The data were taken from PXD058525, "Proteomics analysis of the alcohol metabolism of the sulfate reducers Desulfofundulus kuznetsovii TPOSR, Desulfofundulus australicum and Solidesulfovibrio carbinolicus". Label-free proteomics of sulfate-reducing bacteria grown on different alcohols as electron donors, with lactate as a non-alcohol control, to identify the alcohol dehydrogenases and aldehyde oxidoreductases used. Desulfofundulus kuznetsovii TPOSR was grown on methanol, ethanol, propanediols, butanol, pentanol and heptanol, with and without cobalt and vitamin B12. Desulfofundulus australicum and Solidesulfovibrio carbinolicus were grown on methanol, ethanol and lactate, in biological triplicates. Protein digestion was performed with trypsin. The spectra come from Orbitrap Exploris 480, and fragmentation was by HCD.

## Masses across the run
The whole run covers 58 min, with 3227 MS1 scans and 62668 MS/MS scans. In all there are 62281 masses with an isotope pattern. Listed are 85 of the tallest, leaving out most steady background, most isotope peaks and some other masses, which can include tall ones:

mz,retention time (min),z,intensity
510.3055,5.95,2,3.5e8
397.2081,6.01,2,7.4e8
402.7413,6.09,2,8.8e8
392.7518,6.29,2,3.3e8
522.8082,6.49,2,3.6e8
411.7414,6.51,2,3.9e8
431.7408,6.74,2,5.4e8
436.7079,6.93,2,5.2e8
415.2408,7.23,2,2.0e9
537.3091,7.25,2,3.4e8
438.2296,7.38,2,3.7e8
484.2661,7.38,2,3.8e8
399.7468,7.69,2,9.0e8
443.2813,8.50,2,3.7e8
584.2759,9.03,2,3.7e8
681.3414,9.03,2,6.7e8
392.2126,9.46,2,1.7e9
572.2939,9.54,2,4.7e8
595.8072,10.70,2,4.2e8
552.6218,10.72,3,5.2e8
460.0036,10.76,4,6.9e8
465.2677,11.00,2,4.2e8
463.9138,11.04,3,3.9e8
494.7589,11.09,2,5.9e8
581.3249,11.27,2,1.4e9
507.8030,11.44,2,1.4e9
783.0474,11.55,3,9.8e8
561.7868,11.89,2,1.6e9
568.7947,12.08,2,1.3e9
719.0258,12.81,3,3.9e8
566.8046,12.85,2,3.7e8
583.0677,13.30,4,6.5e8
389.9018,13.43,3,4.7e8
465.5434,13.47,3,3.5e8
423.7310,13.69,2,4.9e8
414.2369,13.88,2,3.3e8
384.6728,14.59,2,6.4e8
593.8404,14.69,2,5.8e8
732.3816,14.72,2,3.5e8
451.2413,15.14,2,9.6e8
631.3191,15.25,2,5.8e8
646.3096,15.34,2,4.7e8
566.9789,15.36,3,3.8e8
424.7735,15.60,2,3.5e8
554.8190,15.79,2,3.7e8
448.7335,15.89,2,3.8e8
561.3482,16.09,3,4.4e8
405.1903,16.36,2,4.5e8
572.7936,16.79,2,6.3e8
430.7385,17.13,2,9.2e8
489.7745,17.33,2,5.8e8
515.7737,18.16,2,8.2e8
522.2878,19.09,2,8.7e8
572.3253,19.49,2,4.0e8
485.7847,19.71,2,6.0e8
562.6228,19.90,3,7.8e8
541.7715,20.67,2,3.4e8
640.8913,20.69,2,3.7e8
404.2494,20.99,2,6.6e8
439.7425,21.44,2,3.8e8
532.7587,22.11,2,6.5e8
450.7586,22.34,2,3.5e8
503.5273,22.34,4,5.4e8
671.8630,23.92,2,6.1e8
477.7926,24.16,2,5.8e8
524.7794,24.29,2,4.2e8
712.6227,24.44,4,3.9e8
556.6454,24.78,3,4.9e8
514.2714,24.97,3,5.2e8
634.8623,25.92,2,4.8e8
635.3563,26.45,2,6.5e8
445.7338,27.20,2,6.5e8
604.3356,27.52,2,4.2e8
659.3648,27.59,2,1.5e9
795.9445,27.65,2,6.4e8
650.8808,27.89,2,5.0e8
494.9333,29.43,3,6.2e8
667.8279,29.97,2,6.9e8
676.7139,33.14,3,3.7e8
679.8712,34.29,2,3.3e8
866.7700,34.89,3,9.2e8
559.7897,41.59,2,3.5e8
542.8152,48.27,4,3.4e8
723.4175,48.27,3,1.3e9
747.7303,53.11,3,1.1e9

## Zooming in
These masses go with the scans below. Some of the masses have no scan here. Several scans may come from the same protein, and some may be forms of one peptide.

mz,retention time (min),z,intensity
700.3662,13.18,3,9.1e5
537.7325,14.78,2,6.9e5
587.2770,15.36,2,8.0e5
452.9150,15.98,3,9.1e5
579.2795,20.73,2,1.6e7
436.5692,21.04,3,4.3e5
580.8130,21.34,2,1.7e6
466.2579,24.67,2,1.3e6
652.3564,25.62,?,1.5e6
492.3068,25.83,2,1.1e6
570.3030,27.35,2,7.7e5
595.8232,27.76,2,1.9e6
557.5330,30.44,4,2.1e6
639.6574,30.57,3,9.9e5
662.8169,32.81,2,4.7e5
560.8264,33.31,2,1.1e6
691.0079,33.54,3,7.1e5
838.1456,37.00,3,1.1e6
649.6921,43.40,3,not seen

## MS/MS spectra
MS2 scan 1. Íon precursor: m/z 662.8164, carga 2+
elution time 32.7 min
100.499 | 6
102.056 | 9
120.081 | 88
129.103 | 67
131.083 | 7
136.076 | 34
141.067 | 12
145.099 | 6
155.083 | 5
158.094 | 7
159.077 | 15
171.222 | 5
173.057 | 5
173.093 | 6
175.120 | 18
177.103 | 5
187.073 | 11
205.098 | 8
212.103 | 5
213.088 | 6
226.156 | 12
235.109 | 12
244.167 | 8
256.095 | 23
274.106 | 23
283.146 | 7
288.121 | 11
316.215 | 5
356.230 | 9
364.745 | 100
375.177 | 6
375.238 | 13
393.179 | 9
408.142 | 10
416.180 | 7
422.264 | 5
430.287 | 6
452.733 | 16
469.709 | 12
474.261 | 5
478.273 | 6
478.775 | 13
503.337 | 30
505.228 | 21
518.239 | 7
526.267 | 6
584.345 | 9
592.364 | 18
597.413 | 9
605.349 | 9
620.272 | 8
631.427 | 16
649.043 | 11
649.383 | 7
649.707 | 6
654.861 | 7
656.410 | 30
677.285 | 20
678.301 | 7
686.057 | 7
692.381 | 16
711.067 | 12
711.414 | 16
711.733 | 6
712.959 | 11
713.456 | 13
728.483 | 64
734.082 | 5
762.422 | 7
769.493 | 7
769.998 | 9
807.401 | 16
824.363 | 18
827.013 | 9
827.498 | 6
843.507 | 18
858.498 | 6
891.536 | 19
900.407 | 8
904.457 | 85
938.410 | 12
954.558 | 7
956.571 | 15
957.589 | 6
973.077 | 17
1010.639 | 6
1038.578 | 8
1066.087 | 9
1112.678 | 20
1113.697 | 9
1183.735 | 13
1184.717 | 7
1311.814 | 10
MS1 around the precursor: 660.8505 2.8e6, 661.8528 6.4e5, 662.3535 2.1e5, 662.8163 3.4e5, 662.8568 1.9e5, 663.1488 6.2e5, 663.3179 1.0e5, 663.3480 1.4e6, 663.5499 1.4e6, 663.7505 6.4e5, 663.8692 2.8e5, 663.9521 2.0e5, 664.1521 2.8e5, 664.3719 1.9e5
Sequences that fit: {"GTDFPDFAEGLR": "99%"}
From: Twitching motility protein (C3Y92_17085, A0A4V0YR78, Solidesulfovibrio carbinolicus)
What each peak is: 120.08 = immonium F; 904.46 = y8; 274.11 = b3; 256.10 = b3-H2O; 175.12 = y1; 692.38 = y6; 807.40 = y7; 452.73 = y8++; 159.08 = b2; 141.07 = b2-H2O; 102.06 = immonium E; 131.08 = a2; 158.09 = y1-NH3; 526.27 = y9++; 474.26 = y4

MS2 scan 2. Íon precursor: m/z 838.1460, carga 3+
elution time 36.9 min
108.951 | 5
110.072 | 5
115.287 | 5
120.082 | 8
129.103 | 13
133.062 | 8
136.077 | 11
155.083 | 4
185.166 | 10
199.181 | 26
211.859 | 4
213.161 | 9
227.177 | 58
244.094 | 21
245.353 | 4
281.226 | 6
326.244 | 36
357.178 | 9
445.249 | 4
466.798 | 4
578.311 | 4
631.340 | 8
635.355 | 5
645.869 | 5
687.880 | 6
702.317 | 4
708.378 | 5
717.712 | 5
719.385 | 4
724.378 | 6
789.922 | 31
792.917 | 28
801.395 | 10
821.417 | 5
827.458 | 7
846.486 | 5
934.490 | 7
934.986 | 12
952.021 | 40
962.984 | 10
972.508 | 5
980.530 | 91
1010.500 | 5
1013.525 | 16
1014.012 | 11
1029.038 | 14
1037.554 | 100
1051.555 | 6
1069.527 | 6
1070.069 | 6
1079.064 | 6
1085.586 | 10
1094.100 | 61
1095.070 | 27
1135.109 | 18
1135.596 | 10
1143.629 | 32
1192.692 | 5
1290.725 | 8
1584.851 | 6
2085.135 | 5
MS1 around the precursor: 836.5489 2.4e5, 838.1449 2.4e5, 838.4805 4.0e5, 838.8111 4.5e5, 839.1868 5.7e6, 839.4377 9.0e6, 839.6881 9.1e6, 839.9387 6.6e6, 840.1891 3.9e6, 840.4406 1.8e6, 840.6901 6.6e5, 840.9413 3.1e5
Sequences that fit: {"ILVLNGPNLGFIGVRQPEIYGSR": "90%"}
From: 3-dehydroquinate dehydratase (aroQ, A0A4P6HKV9, Solidesulfovibrio carbinolicus)
What each peak is: 1037.55 = y19++; 980.53 = y18++; 1094.10 = y20++; 227.18 = b2; 952.02 = y17++; 326.24 = b3; 1143.63 = y21++; 789.92 = y14++; 199.18 = a2; 1135.11 = y21-NH3++; 1029.04 = y19-NH3++; 136.08 = immonium Y; 185.17 = int. LV-CO; 1085.59 = y20-NH3++; 213.16 = int. LV; 631.34 = y11++; 120.08 = immonium F; 687.88 = y12++; 724.38 = y6; 846.49 = y15++; 821.42 = y7; 155.08 = int. GP

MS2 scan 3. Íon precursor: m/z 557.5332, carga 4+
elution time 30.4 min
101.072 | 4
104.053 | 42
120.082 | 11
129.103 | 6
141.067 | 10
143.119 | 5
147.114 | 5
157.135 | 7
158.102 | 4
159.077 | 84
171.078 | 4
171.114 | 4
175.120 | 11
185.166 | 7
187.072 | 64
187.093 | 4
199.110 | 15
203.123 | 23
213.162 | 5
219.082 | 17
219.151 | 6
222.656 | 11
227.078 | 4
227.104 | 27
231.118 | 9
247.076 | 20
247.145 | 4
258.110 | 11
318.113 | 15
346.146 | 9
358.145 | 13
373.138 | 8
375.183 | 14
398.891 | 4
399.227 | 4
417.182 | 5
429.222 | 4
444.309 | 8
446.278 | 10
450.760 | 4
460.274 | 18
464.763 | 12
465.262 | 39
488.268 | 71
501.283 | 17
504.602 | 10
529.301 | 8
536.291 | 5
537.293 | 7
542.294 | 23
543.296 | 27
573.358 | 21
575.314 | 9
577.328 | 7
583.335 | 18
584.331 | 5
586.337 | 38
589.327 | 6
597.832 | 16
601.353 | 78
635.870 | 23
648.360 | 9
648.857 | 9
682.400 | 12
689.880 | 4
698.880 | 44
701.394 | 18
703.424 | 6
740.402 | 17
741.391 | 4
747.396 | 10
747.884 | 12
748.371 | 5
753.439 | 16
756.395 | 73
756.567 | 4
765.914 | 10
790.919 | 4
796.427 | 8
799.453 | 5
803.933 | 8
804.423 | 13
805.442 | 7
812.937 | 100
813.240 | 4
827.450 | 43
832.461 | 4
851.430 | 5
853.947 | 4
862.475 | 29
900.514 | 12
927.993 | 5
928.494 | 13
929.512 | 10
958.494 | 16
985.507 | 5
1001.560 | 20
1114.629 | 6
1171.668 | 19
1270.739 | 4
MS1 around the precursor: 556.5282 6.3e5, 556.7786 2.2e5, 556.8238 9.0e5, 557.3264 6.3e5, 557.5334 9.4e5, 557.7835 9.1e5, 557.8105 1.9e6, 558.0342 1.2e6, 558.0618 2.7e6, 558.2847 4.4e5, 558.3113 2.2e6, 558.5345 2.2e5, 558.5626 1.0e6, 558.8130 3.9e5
Sequences that fit: {"DAADMVLDTTHFTIHDLRR": "99%"}
From: RNase adapter RapZ (C3Y92_11935, A0A4V0YQY2, Solidesulfovibrio carbinolicus)
What each peak is: 812.94 = y13++; 159.08 = a2; 756.40 = y12++; 187.07 = b2; 698.88 = y11++; 104.05 = immonium M; 862.48 = y14++; 542.29 = y13+++; 203.12 = int. MV-CO; 247.08 = int. DM; 219.08 = int. DM-CO; 597.83 = y9++; 318.11 = int. ADM; 804.42 = y13-NH3++; 747.88 = y12-NH3++; 120.08 = immonium F; 222.66 = y3++; 175.12 = y1; 258.11 = b3; 504.60 = y12+++; 747.40 = y12-H2O++; 648.86 = y10++ isotope; 648.36 = y10++; 231.12 = int. MV; 575.31 = y14+++; 346.15 = int. DMV; 529.30 = y8++; 444.31 = y3; 373.14 = b4; 803.93 = y13-H2O++; 185.17 = int. VL-CO; 417.18 = int. ADMV; 213.16 = int. VL; 985.51 = y16++; 927.99 = y15++; 399.23 = y9+++ isotope; 689.88 = y11-H2O++; 398.89 = y9+++
Likely interfering peptide: RSMILPEMVGLTFAVHNGKK (4+, m/z 557.81): 147.11 = y1; 375.18 = b3; 446.28 = y4; 488.27 = b4; 583.34 = y5; 601.35 = b5; 682.40 = y6; 753.44 = y7; 827.45 = b7; 900.51 = y8; 958.49 = b8; 1001.56 = y9; 1171.67 = y11; 1270.74 = y12

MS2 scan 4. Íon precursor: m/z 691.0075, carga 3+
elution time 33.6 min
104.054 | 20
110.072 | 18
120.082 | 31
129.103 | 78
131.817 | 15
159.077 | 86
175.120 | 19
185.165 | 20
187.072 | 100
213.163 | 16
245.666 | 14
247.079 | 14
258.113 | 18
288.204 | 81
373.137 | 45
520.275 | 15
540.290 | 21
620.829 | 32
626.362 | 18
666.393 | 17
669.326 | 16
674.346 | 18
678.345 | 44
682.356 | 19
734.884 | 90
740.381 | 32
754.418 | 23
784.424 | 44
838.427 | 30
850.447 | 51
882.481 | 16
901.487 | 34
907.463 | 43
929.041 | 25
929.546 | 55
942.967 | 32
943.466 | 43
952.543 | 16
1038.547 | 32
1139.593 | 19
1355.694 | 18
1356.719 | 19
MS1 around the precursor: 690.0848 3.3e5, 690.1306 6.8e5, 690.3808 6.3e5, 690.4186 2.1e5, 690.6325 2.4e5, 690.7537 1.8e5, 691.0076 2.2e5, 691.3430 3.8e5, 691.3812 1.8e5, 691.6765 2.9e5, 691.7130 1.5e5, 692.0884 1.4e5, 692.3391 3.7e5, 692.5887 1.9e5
Relative to scan 3, the neutral mass is about 156.10 Da lighter. The peaks in common include scan 3's b2, b3, b4 and y1. Moved by the same mass, divided by the ion's charge: scan 3's y3 to 288.20 (y2 here), y11++ to 620.83 (y10++ here), y12++ to 678.35 (y11++ here), y13++ to 734.88 (y12++ here), y14++ to 784.42 (y13++ here).
Sequences that fit: {"DAADMVLDTTHFTIHDLR": "99%"}
From: RNase adapter RapZ (C3Y92_11935, A0A4V0YQY2, Solidesulfovibrio carbinolicus)
What each peak is: 187.07 = b2; 734.88 = y12++; 159.08 = a2; 288.20 = y2; 373.14 = b4; 678.35 = y11++; 784.42 = y13++; 907.46 = y15++; 943.47 = y16++ isotope; 901.49 = y7; 942.97 = y16++; 620.83 = y10++; 1038.55 = y8; 120.08 = immonium F; 754.42 = y6; 540.29 = y4; 104.05 = immonium M; 185.17 = int. VL-CO; 175.12 = y1; 1139.59 = y9; 1355.69 = y11; 258.11 = b3; 110.07 = immonium H; 669.33 = y11-H2O++; 213.16 = int. VL

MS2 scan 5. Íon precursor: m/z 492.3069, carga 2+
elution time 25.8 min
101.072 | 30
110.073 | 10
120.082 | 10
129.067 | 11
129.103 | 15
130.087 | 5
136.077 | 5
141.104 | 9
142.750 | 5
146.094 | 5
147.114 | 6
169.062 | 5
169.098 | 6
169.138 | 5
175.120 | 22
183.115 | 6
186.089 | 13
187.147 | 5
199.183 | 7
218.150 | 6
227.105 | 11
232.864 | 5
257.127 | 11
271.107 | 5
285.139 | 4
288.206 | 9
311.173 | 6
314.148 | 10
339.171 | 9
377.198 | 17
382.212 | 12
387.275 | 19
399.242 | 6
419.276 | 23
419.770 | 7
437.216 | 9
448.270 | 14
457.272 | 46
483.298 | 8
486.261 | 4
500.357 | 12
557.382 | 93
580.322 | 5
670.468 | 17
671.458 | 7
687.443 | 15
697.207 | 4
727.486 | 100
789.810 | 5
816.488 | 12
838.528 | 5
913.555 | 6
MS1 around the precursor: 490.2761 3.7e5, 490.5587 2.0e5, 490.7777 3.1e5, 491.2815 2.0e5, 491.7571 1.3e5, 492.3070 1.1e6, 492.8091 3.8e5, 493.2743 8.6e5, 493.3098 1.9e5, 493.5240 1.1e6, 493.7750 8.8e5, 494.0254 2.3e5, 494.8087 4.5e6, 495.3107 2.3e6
Sequences that fit: {"AGQGLGLVLR": "99%"}
From: Twitching motility protein (C3Y92_17085, A0A4V0YR78, Solidesulfovibrio carbinolicus)
What each peak is: 727.49 = y7; 557.38 = y5; 101.07 = a2; 175.12 = y1; 387.28 = y3; 670.47 = y6; 186.09 = int. GQ; 500.36 = y4; 129.07 = b2; 257.13 = b3; 314.15 = b4; 288.21 = y2; 483.30 = precursor-H2O++; 838.53 = y8-NH3

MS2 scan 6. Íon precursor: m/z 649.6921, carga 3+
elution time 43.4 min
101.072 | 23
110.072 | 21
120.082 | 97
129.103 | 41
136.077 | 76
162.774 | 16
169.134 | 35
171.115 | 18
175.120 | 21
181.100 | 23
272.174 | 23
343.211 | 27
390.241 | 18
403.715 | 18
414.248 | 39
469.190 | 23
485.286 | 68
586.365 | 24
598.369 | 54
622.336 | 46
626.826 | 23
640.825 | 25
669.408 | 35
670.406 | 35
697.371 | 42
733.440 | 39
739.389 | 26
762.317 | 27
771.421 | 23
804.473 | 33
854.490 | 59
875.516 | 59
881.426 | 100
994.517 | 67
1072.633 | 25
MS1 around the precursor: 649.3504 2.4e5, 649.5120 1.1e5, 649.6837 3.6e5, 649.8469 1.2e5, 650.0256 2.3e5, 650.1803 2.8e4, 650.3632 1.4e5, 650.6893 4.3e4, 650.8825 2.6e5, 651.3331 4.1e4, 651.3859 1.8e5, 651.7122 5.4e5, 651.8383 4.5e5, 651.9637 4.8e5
Sequences that fit: {"MEHALLDALVGQALAAAPR": "99%"}
From: Twitching motility protein (C3Y92_17085, A0A4V0YR78, Solidesulfovibrio carbinolicus)
What each peak is: 881.43 = b8; 485.29 = y5; 994.52 = b9; 854.49 = y9; 598.37 = y6; 414.25 = y4; 669.41 = y7; 343.21 = y3; 469.19 = b4; 101.07 = immonium Q; 272.17 = y2; 175.12 = y1; 110.07 = immonium H
Likely interfering peptide: VSETETDLPVAAFNLLAR (3+, m/z 649.35): 733.44 = y6; 762.32 = b7; 804.47 = y7; 875.52 = y8

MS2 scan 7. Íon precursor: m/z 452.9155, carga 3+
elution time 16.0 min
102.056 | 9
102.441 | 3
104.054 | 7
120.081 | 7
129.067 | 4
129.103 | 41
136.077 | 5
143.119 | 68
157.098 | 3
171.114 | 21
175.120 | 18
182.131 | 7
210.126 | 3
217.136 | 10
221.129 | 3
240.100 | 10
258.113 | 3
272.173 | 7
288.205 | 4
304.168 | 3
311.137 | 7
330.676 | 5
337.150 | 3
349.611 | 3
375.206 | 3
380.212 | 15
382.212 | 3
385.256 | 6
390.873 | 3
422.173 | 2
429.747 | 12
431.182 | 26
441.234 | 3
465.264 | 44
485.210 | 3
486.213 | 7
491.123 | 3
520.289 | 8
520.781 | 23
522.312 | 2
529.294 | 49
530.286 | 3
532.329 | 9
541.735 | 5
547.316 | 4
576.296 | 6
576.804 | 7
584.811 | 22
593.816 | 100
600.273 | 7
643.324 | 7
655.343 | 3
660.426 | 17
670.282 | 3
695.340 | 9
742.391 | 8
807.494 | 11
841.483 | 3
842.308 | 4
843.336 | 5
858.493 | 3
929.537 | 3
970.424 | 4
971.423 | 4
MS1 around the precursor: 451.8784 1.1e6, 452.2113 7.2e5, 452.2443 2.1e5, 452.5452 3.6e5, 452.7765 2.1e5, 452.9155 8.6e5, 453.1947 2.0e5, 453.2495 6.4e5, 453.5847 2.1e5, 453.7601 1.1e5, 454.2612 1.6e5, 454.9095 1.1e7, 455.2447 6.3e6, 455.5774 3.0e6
Sequences that fit: {"GLEQAVVAERER": "99%"}
From: RNase adapter RapZ (C3Y92_11935, A0A4V0YQY2, Solidesulfovibrio carbinolicus)
What each peak is: 593.82 = y10++; 143.12 = a2; 529.29 = y9++; 465.26 = y8++; 520.78 = y9-NH3++; 584.81 = y10-H2O++; 171.11 = b2; 175.12 = y1; 380.21 = y6++; 429.75 = y7++; 102.06 = immonium E; 520.29 = y9-H2O++; 742.39 = y6-NH3; 643.32 = y5-NH3; 330.68 = y5++

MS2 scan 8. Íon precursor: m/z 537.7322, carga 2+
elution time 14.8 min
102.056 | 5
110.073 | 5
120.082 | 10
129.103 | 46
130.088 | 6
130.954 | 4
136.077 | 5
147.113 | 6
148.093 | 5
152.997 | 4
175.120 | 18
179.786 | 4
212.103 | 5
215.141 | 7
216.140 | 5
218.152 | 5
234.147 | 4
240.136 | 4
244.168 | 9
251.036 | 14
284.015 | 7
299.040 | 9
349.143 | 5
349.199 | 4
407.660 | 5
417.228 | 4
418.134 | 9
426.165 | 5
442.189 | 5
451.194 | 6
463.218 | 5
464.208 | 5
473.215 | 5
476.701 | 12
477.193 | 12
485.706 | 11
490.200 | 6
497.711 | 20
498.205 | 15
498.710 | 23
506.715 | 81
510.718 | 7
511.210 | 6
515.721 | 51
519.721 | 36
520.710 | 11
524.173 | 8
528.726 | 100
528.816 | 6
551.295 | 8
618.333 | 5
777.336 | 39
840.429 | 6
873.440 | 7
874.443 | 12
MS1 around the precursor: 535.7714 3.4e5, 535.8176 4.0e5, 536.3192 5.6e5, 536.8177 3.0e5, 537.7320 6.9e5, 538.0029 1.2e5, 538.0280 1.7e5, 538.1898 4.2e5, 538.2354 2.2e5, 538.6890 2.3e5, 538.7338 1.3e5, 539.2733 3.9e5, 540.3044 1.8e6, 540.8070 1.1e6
Sequences that fit: no peptide assigned

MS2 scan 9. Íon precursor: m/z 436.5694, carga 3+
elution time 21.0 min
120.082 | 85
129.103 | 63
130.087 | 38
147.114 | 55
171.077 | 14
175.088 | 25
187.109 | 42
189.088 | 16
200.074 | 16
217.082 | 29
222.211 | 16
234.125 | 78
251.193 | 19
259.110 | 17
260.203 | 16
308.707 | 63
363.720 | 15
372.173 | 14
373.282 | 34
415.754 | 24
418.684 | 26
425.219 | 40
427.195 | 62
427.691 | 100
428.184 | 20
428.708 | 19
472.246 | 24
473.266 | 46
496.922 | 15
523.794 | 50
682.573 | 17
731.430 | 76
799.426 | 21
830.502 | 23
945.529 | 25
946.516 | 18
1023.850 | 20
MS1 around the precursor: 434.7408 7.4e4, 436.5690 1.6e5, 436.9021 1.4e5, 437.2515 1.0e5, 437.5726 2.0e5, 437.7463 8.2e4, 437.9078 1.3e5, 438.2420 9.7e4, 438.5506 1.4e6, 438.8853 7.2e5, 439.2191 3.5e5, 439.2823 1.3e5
Sequences that fit: {"NFTDVDDKIIK": "99%"}
From: Cysteine--tRNA ligase (cysS, A0A4P6HKR2, Solidesulfovibrio carbinolicus)
What each peak is: 120.08 = immonium F; 234.13 = a2; 731.43 = y6; 129.10 = y1-H2O; 308.71 = y5++; 147.11 = y1; 523.79 = y9++; 473.27 = y8++; 130.09 = y1-NH3; 373.28 = y3; 217.08 = int. TD; 945.53 = y8; 415.75 = y7++; 472.25 = int. DDKI; 830.50 = y7; 251.19 = y4++; 189.09 = int. TD-CO

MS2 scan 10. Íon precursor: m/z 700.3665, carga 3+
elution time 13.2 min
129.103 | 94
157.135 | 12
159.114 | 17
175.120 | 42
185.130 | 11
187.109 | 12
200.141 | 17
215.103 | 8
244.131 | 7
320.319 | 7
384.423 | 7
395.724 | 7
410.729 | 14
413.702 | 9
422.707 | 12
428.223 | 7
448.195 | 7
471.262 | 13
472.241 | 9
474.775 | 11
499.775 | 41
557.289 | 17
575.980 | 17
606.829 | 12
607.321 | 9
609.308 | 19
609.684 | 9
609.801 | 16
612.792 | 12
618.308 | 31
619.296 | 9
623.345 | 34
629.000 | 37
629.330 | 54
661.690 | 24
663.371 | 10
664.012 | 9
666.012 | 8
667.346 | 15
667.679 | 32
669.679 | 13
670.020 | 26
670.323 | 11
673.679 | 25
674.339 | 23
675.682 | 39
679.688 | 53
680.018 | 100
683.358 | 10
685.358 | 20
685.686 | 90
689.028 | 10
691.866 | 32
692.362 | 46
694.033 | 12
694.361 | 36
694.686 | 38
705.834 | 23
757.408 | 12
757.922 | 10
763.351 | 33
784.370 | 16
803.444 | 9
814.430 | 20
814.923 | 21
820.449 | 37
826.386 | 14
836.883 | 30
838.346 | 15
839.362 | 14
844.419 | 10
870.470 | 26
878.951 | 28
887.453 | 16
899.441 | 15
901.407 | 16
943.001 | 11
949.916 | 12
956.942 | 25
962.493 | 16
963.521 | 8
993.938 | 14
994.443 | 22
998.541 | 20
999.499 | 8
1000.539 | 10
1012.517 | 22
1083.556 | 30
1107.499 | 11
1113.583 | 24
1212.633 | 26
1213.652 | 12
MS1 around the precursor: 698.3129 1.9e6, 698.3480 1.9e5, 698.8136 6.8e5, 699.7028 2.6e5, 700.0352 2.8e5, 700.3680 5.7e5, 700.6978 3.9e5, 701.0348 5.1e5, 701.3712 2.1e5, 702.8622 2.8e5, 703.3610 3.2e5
Sequences that fit: {"AAGALSGTWAGIGVRTDPAGDR": "90%"}
From: BREX-3 system phosphatase PglZ (pglZ, A0A6N7IQF3, Desulfofundulus thermobenzoicus)
What each peak is: 629.33 = b8; 175.12 = y1; 694.69 = precursor-NH3+++; 694.36 = precursor-H2O+++; 1212.63 = b14; 1113.58 = b13; 814.92 = y16++; 887.45 = y8; 471.26 = b6; 1213.65 = y12; 607.32 = y12++

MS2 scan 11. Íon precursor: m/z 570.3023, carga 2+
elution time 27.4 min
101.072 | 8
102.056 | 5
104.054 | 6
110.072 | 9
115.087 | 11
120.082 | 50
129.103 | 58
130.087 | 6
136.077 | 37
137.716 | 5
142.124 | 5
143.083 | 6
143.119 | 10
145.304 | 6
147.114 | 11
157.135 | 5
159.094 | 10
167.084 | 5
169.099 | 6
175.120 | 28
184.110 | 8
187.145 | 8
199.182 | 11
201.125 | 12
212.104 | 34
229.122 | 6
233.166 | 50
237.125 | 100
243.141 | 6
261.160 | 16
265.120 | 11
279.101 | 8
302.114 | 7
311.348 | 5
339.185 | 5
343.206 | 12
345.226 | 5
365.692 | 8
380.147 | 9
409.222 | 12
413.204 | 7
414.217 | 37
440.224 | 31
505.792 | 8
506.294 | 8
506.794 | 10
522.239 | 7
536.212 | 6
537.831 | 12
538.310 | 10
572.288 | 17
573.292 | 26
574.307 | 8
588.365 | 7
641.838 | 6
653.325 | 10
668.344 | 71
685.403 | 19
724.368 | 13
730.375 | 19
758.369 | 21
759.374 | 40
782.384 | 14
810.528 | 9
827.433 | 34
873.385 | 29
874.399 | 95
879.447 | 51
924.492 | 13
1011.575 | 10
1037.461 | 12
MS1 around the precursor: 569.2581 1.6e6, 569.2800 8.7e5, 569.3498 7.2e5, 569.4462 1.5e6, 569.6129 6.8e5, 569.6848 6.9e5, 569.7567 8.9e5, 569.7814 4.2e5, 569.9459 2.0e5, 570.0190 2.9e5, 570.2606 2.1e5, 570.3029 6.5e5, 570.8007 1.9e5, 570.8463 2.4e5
Sequences that fit: {"FLPNPYFNK": "99%"}
From: RNase adapter RapZ (C3Y92_11935, A0A4V0YQY2, Solidesulfovibrio carbinolicus)
What each peak is: 668.34 = y5; 129.10 = y1-H2O; 879.45 = b7; 120.08 = immonium F; 233.17 = a2; 136.08 = immonium Y; 440.22 = y7++; 261.16 = b2; 782.38 = y6; 147.11 = y1; 522.24 = int. NPYF; 130.09 = y1-NH3
Likely interfering peptide: TYDWYAYR (2+, m/z 569.26): 175.12 = y1; 265.12 = b2; 380.15 = b3; 409.22 = y3; 572.29 = y4; 758.37 = y5

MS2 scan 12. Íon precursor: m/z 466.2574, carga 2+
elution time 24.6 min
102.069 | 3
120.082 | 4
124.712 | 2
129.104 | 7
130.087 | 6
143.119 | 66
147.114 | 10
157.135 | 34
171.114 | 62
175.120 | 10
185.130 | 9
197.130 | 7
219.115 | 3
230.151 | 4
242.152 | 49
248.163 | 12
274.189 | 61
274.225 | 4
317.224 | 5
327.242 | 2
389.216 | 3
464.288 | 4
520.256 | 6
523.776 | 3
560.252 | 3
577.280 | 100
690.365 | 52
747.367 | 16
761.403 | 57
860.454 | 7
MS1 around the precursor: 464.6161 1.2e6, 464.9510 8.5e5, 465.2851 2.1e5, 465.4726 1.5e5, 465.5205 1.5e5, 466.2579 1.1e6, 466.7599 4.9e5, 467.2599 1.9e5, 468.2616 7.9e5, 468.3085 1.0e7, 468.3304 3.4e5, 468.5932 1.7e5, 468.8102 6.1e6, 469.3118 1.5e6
Sequences that fit: {"GLALGMDVR": "99%"}
From: RNase adapter RapZ (C3Y92_11935, A0A4V0YQY2, Solidesulfovibrio carbinolicus)
What each peak is: 577.28 = y5; 143.12 = a2; 171.11 = b2; 274.19 = y2; 761.40 = y7; 690.37 = y6; 242.15 = b3; 157.14 = int. LA-CO; 175.12 = y1; 185.13 = int. LA; 520.26 = y4; 560.25 = y5-NH3; 389.22 = y3

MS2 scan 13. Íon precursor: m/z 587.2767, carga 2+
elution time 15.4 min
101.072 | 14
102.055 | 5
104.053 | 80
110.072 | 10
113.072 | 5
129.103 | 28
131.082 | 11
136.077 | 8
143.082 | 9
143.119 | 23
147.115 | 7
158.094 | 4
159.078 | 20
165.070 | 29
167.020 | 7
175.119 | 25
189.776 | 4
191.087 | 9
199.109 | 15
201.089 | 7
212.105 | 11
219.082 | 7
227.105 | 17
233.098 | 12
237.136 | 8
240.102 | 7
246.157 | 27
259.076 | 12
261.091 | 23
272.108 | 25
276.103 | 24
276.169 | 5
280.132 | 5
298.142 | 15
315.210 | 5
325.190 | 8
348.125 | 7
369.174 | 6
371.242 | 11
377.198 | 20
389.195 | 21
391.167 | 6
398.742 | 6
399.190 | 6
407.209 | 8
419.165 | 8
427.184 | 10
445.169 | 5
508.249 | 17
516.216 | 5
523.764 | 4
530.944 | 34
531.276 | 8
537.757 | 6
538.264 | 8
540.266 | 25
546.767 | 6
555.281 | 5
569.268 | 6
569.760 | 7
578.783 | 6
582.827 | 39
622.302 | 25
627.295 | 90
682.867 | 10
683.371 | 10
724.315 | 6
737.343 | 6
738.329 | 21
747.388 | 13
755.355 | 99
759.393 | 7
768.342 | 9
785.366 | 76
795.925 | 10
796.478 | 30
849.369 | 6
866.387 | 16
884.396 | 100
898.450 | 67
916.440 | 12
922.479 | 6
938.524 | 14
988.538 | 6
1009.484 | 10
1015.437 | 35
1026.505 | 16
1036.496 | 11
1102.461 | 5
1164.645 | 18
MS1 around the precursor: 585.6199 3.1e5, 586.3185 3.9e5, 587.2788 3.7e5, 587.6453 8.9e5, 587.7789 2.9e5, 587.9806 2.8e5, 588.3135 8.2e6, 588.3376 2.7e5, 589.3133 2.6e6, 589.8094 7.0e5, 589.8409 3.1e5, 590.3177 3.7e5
Sequences that fit: {"M[Oxidation]QLYNTMTR": "99%"}
From: Cysteine--tRNA ligase (cysS, A0A4P6HKR2, Solidesulfovibrio carbinolicus)
What each peak is: 104.05 = immonium M; 785.37 = y6; 898.45 = y7; 175.12 = y1; 622.30 = y5; 276.10 = b2; 389.20 = y3-H2O; 1026.51 = y8; 101.07 = immonium Q; 259.08 = b2-NH3; 212.11 = b2-CH4SO; 1009.48 = y8-NH3; 768.34 = y6-NH3; 136.08 = immonium Y; 407.21 = y3; 325.19 = b3-CH4SO; 555.28 = precursor-CH4SO++; 276.17 = y2; 158.09 = y1-NH3
Likely interfering peptide: ASMEQSYMAR (2+, m/z 587.26): 159.08 = b2; 246.16 = y2; 377.20 = y3; 419.17 = b4; 540.27 = y4; 627.30 = y5; 755.36 = y6; 884.40 = y7; 1015.44 = y8

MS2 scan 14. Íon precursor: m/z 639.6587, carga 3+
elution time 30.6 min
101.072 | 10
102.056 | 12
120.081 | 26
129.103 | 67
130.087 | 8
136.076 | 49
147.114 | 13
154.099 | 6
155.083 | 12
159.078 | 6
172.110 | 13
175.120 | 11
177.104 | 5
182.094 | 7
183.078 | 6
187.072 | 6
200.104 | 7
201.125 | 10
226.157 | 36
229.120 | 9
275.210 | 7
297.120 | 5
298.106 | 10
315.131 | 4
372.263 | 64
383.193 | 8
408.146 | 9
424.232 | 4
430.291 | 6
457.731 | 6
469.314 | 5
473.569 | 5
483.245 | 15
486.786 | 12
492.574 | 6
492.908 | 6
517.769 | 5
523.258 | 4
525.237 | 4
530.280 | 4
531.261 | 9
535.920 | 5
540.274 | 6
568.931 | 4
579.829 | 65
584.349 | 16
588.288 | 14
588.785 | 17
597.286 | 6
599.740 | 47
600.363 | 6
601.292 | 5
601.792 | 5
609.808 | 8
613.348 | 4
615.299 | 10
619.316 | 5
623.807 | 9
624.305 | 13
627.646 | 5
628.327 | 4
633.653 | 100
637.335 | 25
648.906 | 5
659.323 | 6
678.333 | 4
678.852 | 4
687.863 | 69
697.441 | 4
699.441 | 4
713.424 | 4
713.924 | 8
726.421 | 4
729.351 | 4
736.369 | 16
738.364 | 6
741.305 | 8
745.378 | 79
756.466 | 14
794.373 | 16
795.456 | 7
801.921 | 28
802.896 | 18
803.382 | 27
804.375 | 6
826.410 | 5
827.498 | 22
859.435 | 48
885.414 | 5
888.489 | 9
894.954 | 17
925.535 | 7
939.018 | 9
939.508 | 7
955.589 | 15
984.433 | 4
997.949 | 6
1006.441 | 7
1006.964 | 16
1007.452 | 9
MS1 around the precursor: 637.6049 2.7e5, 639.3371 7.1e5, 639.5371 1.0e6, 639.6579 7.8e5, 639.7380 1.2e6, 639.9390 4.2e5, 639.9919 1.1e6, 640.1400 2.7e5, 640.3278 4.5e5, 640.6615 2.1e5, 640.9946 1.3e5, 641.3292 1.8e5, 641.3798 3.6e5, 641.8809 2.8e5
Sequences that fit: {"QADLDTDWGATLAEVRR": "99%"}
From: RNase adapter RapZ (C3Y92_11935, A0A4V0YQY2, Solidesulfovibrio carbinolicus)
What each peak is: 633.65 = precursor-H2O+++; 745.38 = y13++; 687.86 = y12++; 579.83 = y10++; 859.44 = y15++; 801.92 = y14++; 637.34 = y11++; 894.95 = y16++; 736.37 = y13-H2O++; 172.11 = a2; 486.79 = y9++; 102.06 = immonium E; 175.12 = y1; 298.11 = b3-NH3; 101.07 = a1; 741.31 = b7-H2O; 182.09 = b2-H2O; 200.10 = b2; 183.08 = b2-NH3; 430.29 = y3; 297.12 = b3-H2O; 525.24 = b5-H2O; 678.85 = y12-H2O++; 315.13 = b3; 613.35 = y5-NH3

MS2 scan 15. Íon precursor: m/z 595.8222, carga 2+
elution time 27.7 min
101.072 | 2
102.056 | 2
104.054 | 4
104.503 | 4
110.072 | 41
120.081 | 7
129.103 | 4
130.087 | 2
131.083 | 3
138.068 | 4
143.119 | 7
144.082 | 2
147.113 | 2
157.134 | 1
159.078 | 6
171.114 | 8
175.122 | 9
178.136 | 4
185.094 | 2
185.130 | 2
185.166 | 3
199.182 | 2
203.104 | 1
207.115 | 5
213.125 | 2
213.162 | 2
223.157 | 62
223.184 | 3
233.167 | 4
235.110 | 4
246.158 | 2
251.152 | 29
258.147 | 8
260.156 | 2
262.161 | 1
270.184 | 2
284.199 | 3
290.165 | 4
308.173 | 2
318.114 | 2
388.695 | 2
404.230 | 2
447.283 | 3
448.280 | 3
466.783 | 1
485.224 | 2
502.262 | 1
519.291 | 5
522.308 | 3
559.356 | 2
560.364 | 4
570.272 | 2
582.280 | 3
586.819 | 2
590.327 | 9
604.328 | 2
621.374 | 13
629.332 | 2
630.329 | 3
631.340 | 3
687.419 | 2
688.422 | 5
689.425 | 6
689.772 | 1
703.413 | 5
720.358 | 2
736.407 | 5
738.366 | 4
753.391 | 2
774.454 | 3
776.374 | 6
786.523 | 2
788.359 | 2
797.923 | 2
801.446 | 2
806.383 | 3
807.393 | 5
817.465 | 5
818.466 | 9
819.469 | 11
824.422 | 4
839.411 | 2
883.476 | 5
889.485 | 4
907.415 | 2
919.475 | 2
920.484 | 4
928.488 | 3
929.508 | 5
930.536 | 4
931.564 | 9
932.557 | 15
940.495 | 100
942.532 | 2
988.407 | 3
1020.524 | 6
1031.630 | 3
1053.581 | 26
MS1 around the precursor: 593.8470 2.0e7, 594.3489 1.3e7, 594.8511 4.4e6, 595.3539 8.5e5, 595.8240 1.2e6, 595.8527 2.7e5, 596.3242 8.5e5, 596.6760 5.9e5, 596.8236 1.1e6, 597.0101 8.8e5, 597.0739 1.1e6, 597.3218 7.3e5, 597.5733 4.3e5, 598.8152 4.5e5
Sequences that fit: {"HIGFDVTFVR": "99%"}
From: Cysteine--tRNA ligase (cysS, A0A4P6HKR2, Solidesulfovibrio carbinolicus)
What each peak is: 940.50 = y8; 223.16 = a2; 110.07 = immonium H; 251.15 = b2; 1053.58 = y9; 621.37 = y5; 175.12 = y1; 171.11 = int. IG; 120.08 = immonium F; 143.12 = int. IG-CO; 883.48 = y7; 736.41 = y6; 290.17 = b3-H2O; 522.31 = y4; 586.82 = precursor-H2O++; 308.17 = b3; 404.23 = y3-NH3; 570.27 = b5

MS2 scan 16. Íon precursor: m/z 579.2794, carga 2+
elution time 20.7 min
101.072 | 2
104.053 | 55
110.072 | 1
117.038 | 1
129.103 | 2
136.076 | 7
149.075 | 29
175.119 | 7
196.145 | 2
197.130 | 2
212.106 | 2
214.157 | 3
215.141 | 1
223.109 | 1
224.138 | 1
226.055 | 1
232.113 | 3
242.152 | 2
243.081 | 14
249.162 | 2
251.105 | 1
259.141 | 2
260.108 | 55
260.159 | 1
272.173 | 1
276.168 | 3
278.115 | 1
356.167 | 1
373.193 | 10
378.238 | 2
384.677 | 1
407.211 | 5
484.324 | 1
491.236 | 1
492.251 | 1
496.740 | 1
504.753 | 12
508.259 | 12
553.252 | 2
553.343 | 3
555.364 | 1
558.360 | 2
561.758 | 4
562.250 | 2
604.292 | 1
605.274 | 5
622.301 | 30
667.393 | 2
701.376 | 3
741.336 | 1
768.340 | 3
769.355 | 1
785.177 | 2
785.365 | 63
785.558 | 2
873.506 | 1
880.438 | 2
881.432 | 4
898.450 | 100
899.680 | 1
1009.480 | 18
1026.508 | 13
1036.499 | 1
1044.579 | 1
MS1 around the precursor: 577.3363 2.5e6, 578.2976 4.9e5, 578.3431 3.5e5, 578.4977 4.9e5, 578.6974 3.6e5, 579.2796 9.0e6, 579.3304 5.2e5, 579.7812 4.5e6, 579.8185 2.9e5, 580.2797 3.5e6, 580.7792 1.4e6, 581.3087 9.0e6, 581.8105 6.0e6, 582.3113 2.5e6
Compared with scan 13, this peptide measures about 15.99 Da lighter. The peaks in common include scan 13's y1, y2, y3, y5, y6, y7 and y8. Moved by the same mass: scan 13's b2 to 260.11.
Sequences that fit: {"MQLYNTMTR": "99%"}
From: Cysteine--tRNA ligase (cysS, A0A4P6HKR2, Solidesulfovibrio carbinolicus)
What each peak is: 898.45 = y7; 785.37 = y6; 260.11 = b2; 104.05 = immonium M; 622.30 = y5; 1009.48 = y8-NH3; 243.08 = b2-NH3; 1026.51 = y8; 504.75 = y8-H2O++; 508.26 = y4; 373.19 = b3; 136.08 = immonium Y; 175.12 = y1; 605.27 = y5-NH3; 407.21 = y3; 276.17 = y2; 214.16 = int. QL-CO; 768.34 = y6-NH3; 232.11 = a2; 242.15 = int. QL; 880.44 = y7-H2O; 101.07 = immonium Q; 259.14 = y2-NH3; 356.17 = b3-NH3; 491.24 = y4-NH3; 278.12 = int. YN; 604.29 = y5-H2O; 492.25 = int. LYNT; 384.68 = y6-NH3++

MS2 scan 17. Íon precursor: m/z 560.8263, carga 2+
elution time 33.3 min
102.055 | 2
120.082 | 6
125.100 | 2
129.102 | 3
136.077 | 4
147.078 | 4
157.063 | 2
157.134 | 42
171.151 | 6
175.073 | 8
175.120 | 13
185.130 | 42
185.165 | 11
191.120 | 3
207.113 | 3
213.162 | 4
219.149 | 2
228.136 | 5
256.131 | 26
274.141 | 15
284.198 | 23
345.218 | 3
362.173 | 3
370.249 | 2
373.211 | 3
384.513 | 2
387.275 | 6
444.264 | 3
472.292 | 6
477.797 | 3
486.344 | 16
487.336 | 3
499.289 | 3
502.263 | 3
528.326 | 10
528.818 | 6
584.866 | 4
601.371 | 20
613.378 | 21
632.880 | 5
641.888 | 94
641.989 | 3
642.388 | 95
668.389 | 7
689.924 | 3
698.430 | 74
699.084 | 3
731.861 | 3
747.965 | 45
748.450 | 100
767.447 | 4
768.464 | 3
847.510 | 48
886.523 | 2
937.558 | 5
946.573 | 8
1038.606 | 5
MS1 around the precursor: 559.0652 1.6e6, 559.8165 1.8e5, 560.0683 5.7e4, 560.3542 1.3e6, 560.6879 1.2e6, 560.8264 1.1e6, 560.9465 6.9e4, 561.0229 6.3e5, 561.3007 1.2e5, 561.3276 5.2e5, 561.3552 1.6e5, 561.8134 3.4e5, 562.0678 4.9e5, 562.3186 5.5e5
Sequences that fit: {"SSVVFDVLVR": "99%"}
From: Cysteine--tRNA ligase (cysS, A0A4P6HKR2, Solidesulfovibrio carbinolicus)
What each peak is: 748.45 = y6; 847.51 = y7; 256.13 = b3-H2O; 601.37 = y5; 486.34 = y4; 274.14 = b3; 175.12 = y1; 946.57 = y8; 175.07 = b2; 387.28 = y3; 120.08 = immonium F; 147.08 = a2; 373.21 = b4; 345.22 = a4; 502.26 = b5-H2O; 362.17 = int. VFD; 157.06 = b2-H2O; 370.25 = y3-NH3

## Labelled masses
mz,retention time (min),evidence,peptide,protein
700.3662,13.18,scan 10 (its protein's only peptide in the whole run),AAGALSGTWAGIGVRTDPAGDR,pglZ (rests on one peptide)
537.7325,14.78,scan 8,not assigned,-
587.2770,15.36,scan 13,M[Oxidation]QLYNTMTR,cysS
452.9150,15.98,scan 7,GLEQAVVAERER,RNase adapter RapZ (A0A4V0YQY2)
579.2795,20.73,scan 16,MQLYNTMTR,cysS
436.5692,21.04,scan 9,NFTDVDDKIIK,cysS
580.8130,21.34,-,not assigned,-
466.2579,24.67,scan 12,GLALGMDVR,RNase adapter RapZ (A0A4V0YQY2)
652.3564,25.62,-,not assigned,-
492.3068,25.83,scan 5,AGQGLGLVLR,Twitching motility protein (A0A4V0YR78)
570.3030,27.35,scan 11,FLPNPYFNK,RNase adapter RapZ (A0A4V0YQY2)
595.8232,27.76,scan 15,HIGFDVTFVR,cysS
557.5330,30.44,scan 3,DAADMVLDTTHFTIHDLRR,RNase adapter RapZ (A0A4V0YQY2)
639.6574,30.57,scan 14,QADLDTDWGATLAEVRR,RNase adapter RapZ (A0A4V0YQY2)
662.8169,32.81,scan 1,GTDFPDFAEGLR,Twitching motility protein (A0A4V0YR78)
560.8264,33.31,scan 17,SSVVFDVLVR,cysS
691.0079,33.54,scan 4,DAADMVLDTTHFTIHDLR,RNase adapter RapZ (A0A4V0YQY2)
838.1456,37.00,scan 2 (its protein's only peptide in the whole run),ILVLNGPNLGFIGVRQPEIYGSR,aroQ (rests on one peptide)
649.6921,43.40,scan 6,MEHALLDALVGQALAAAPR,Twitching motility protein (A0A4V0YR78)

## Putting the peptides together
- Scans 1, 5 and 6: 3 peptides of Twitching motility protein (C3Y92_17085, A0A4V0YR78, Solidesulfovibrio carbinolicus). These scans cover residues 1-19, 97-106 and 188-199 of its 381 residues.
- Scans 3, 4, 7, 11, 12 and 14: 6 peptides of RNase adapter RapZ (C3Y92_11935, A0A4V0YQY2, Solidesulfovibrio carbinolicus). These scans cover residues 61-86, 122-133, 139-157 and 198-206 of its 295 residues.
- Scans 9, 13, 15, 16 and 17: 4 peptides of Cysteine--tRNA ligase (cysS, A0A4P6HKR2, Solidesulfovibrio carbinolicus). These scans cover residues 1-9, 42-51 and 55-75 of its 485 residues.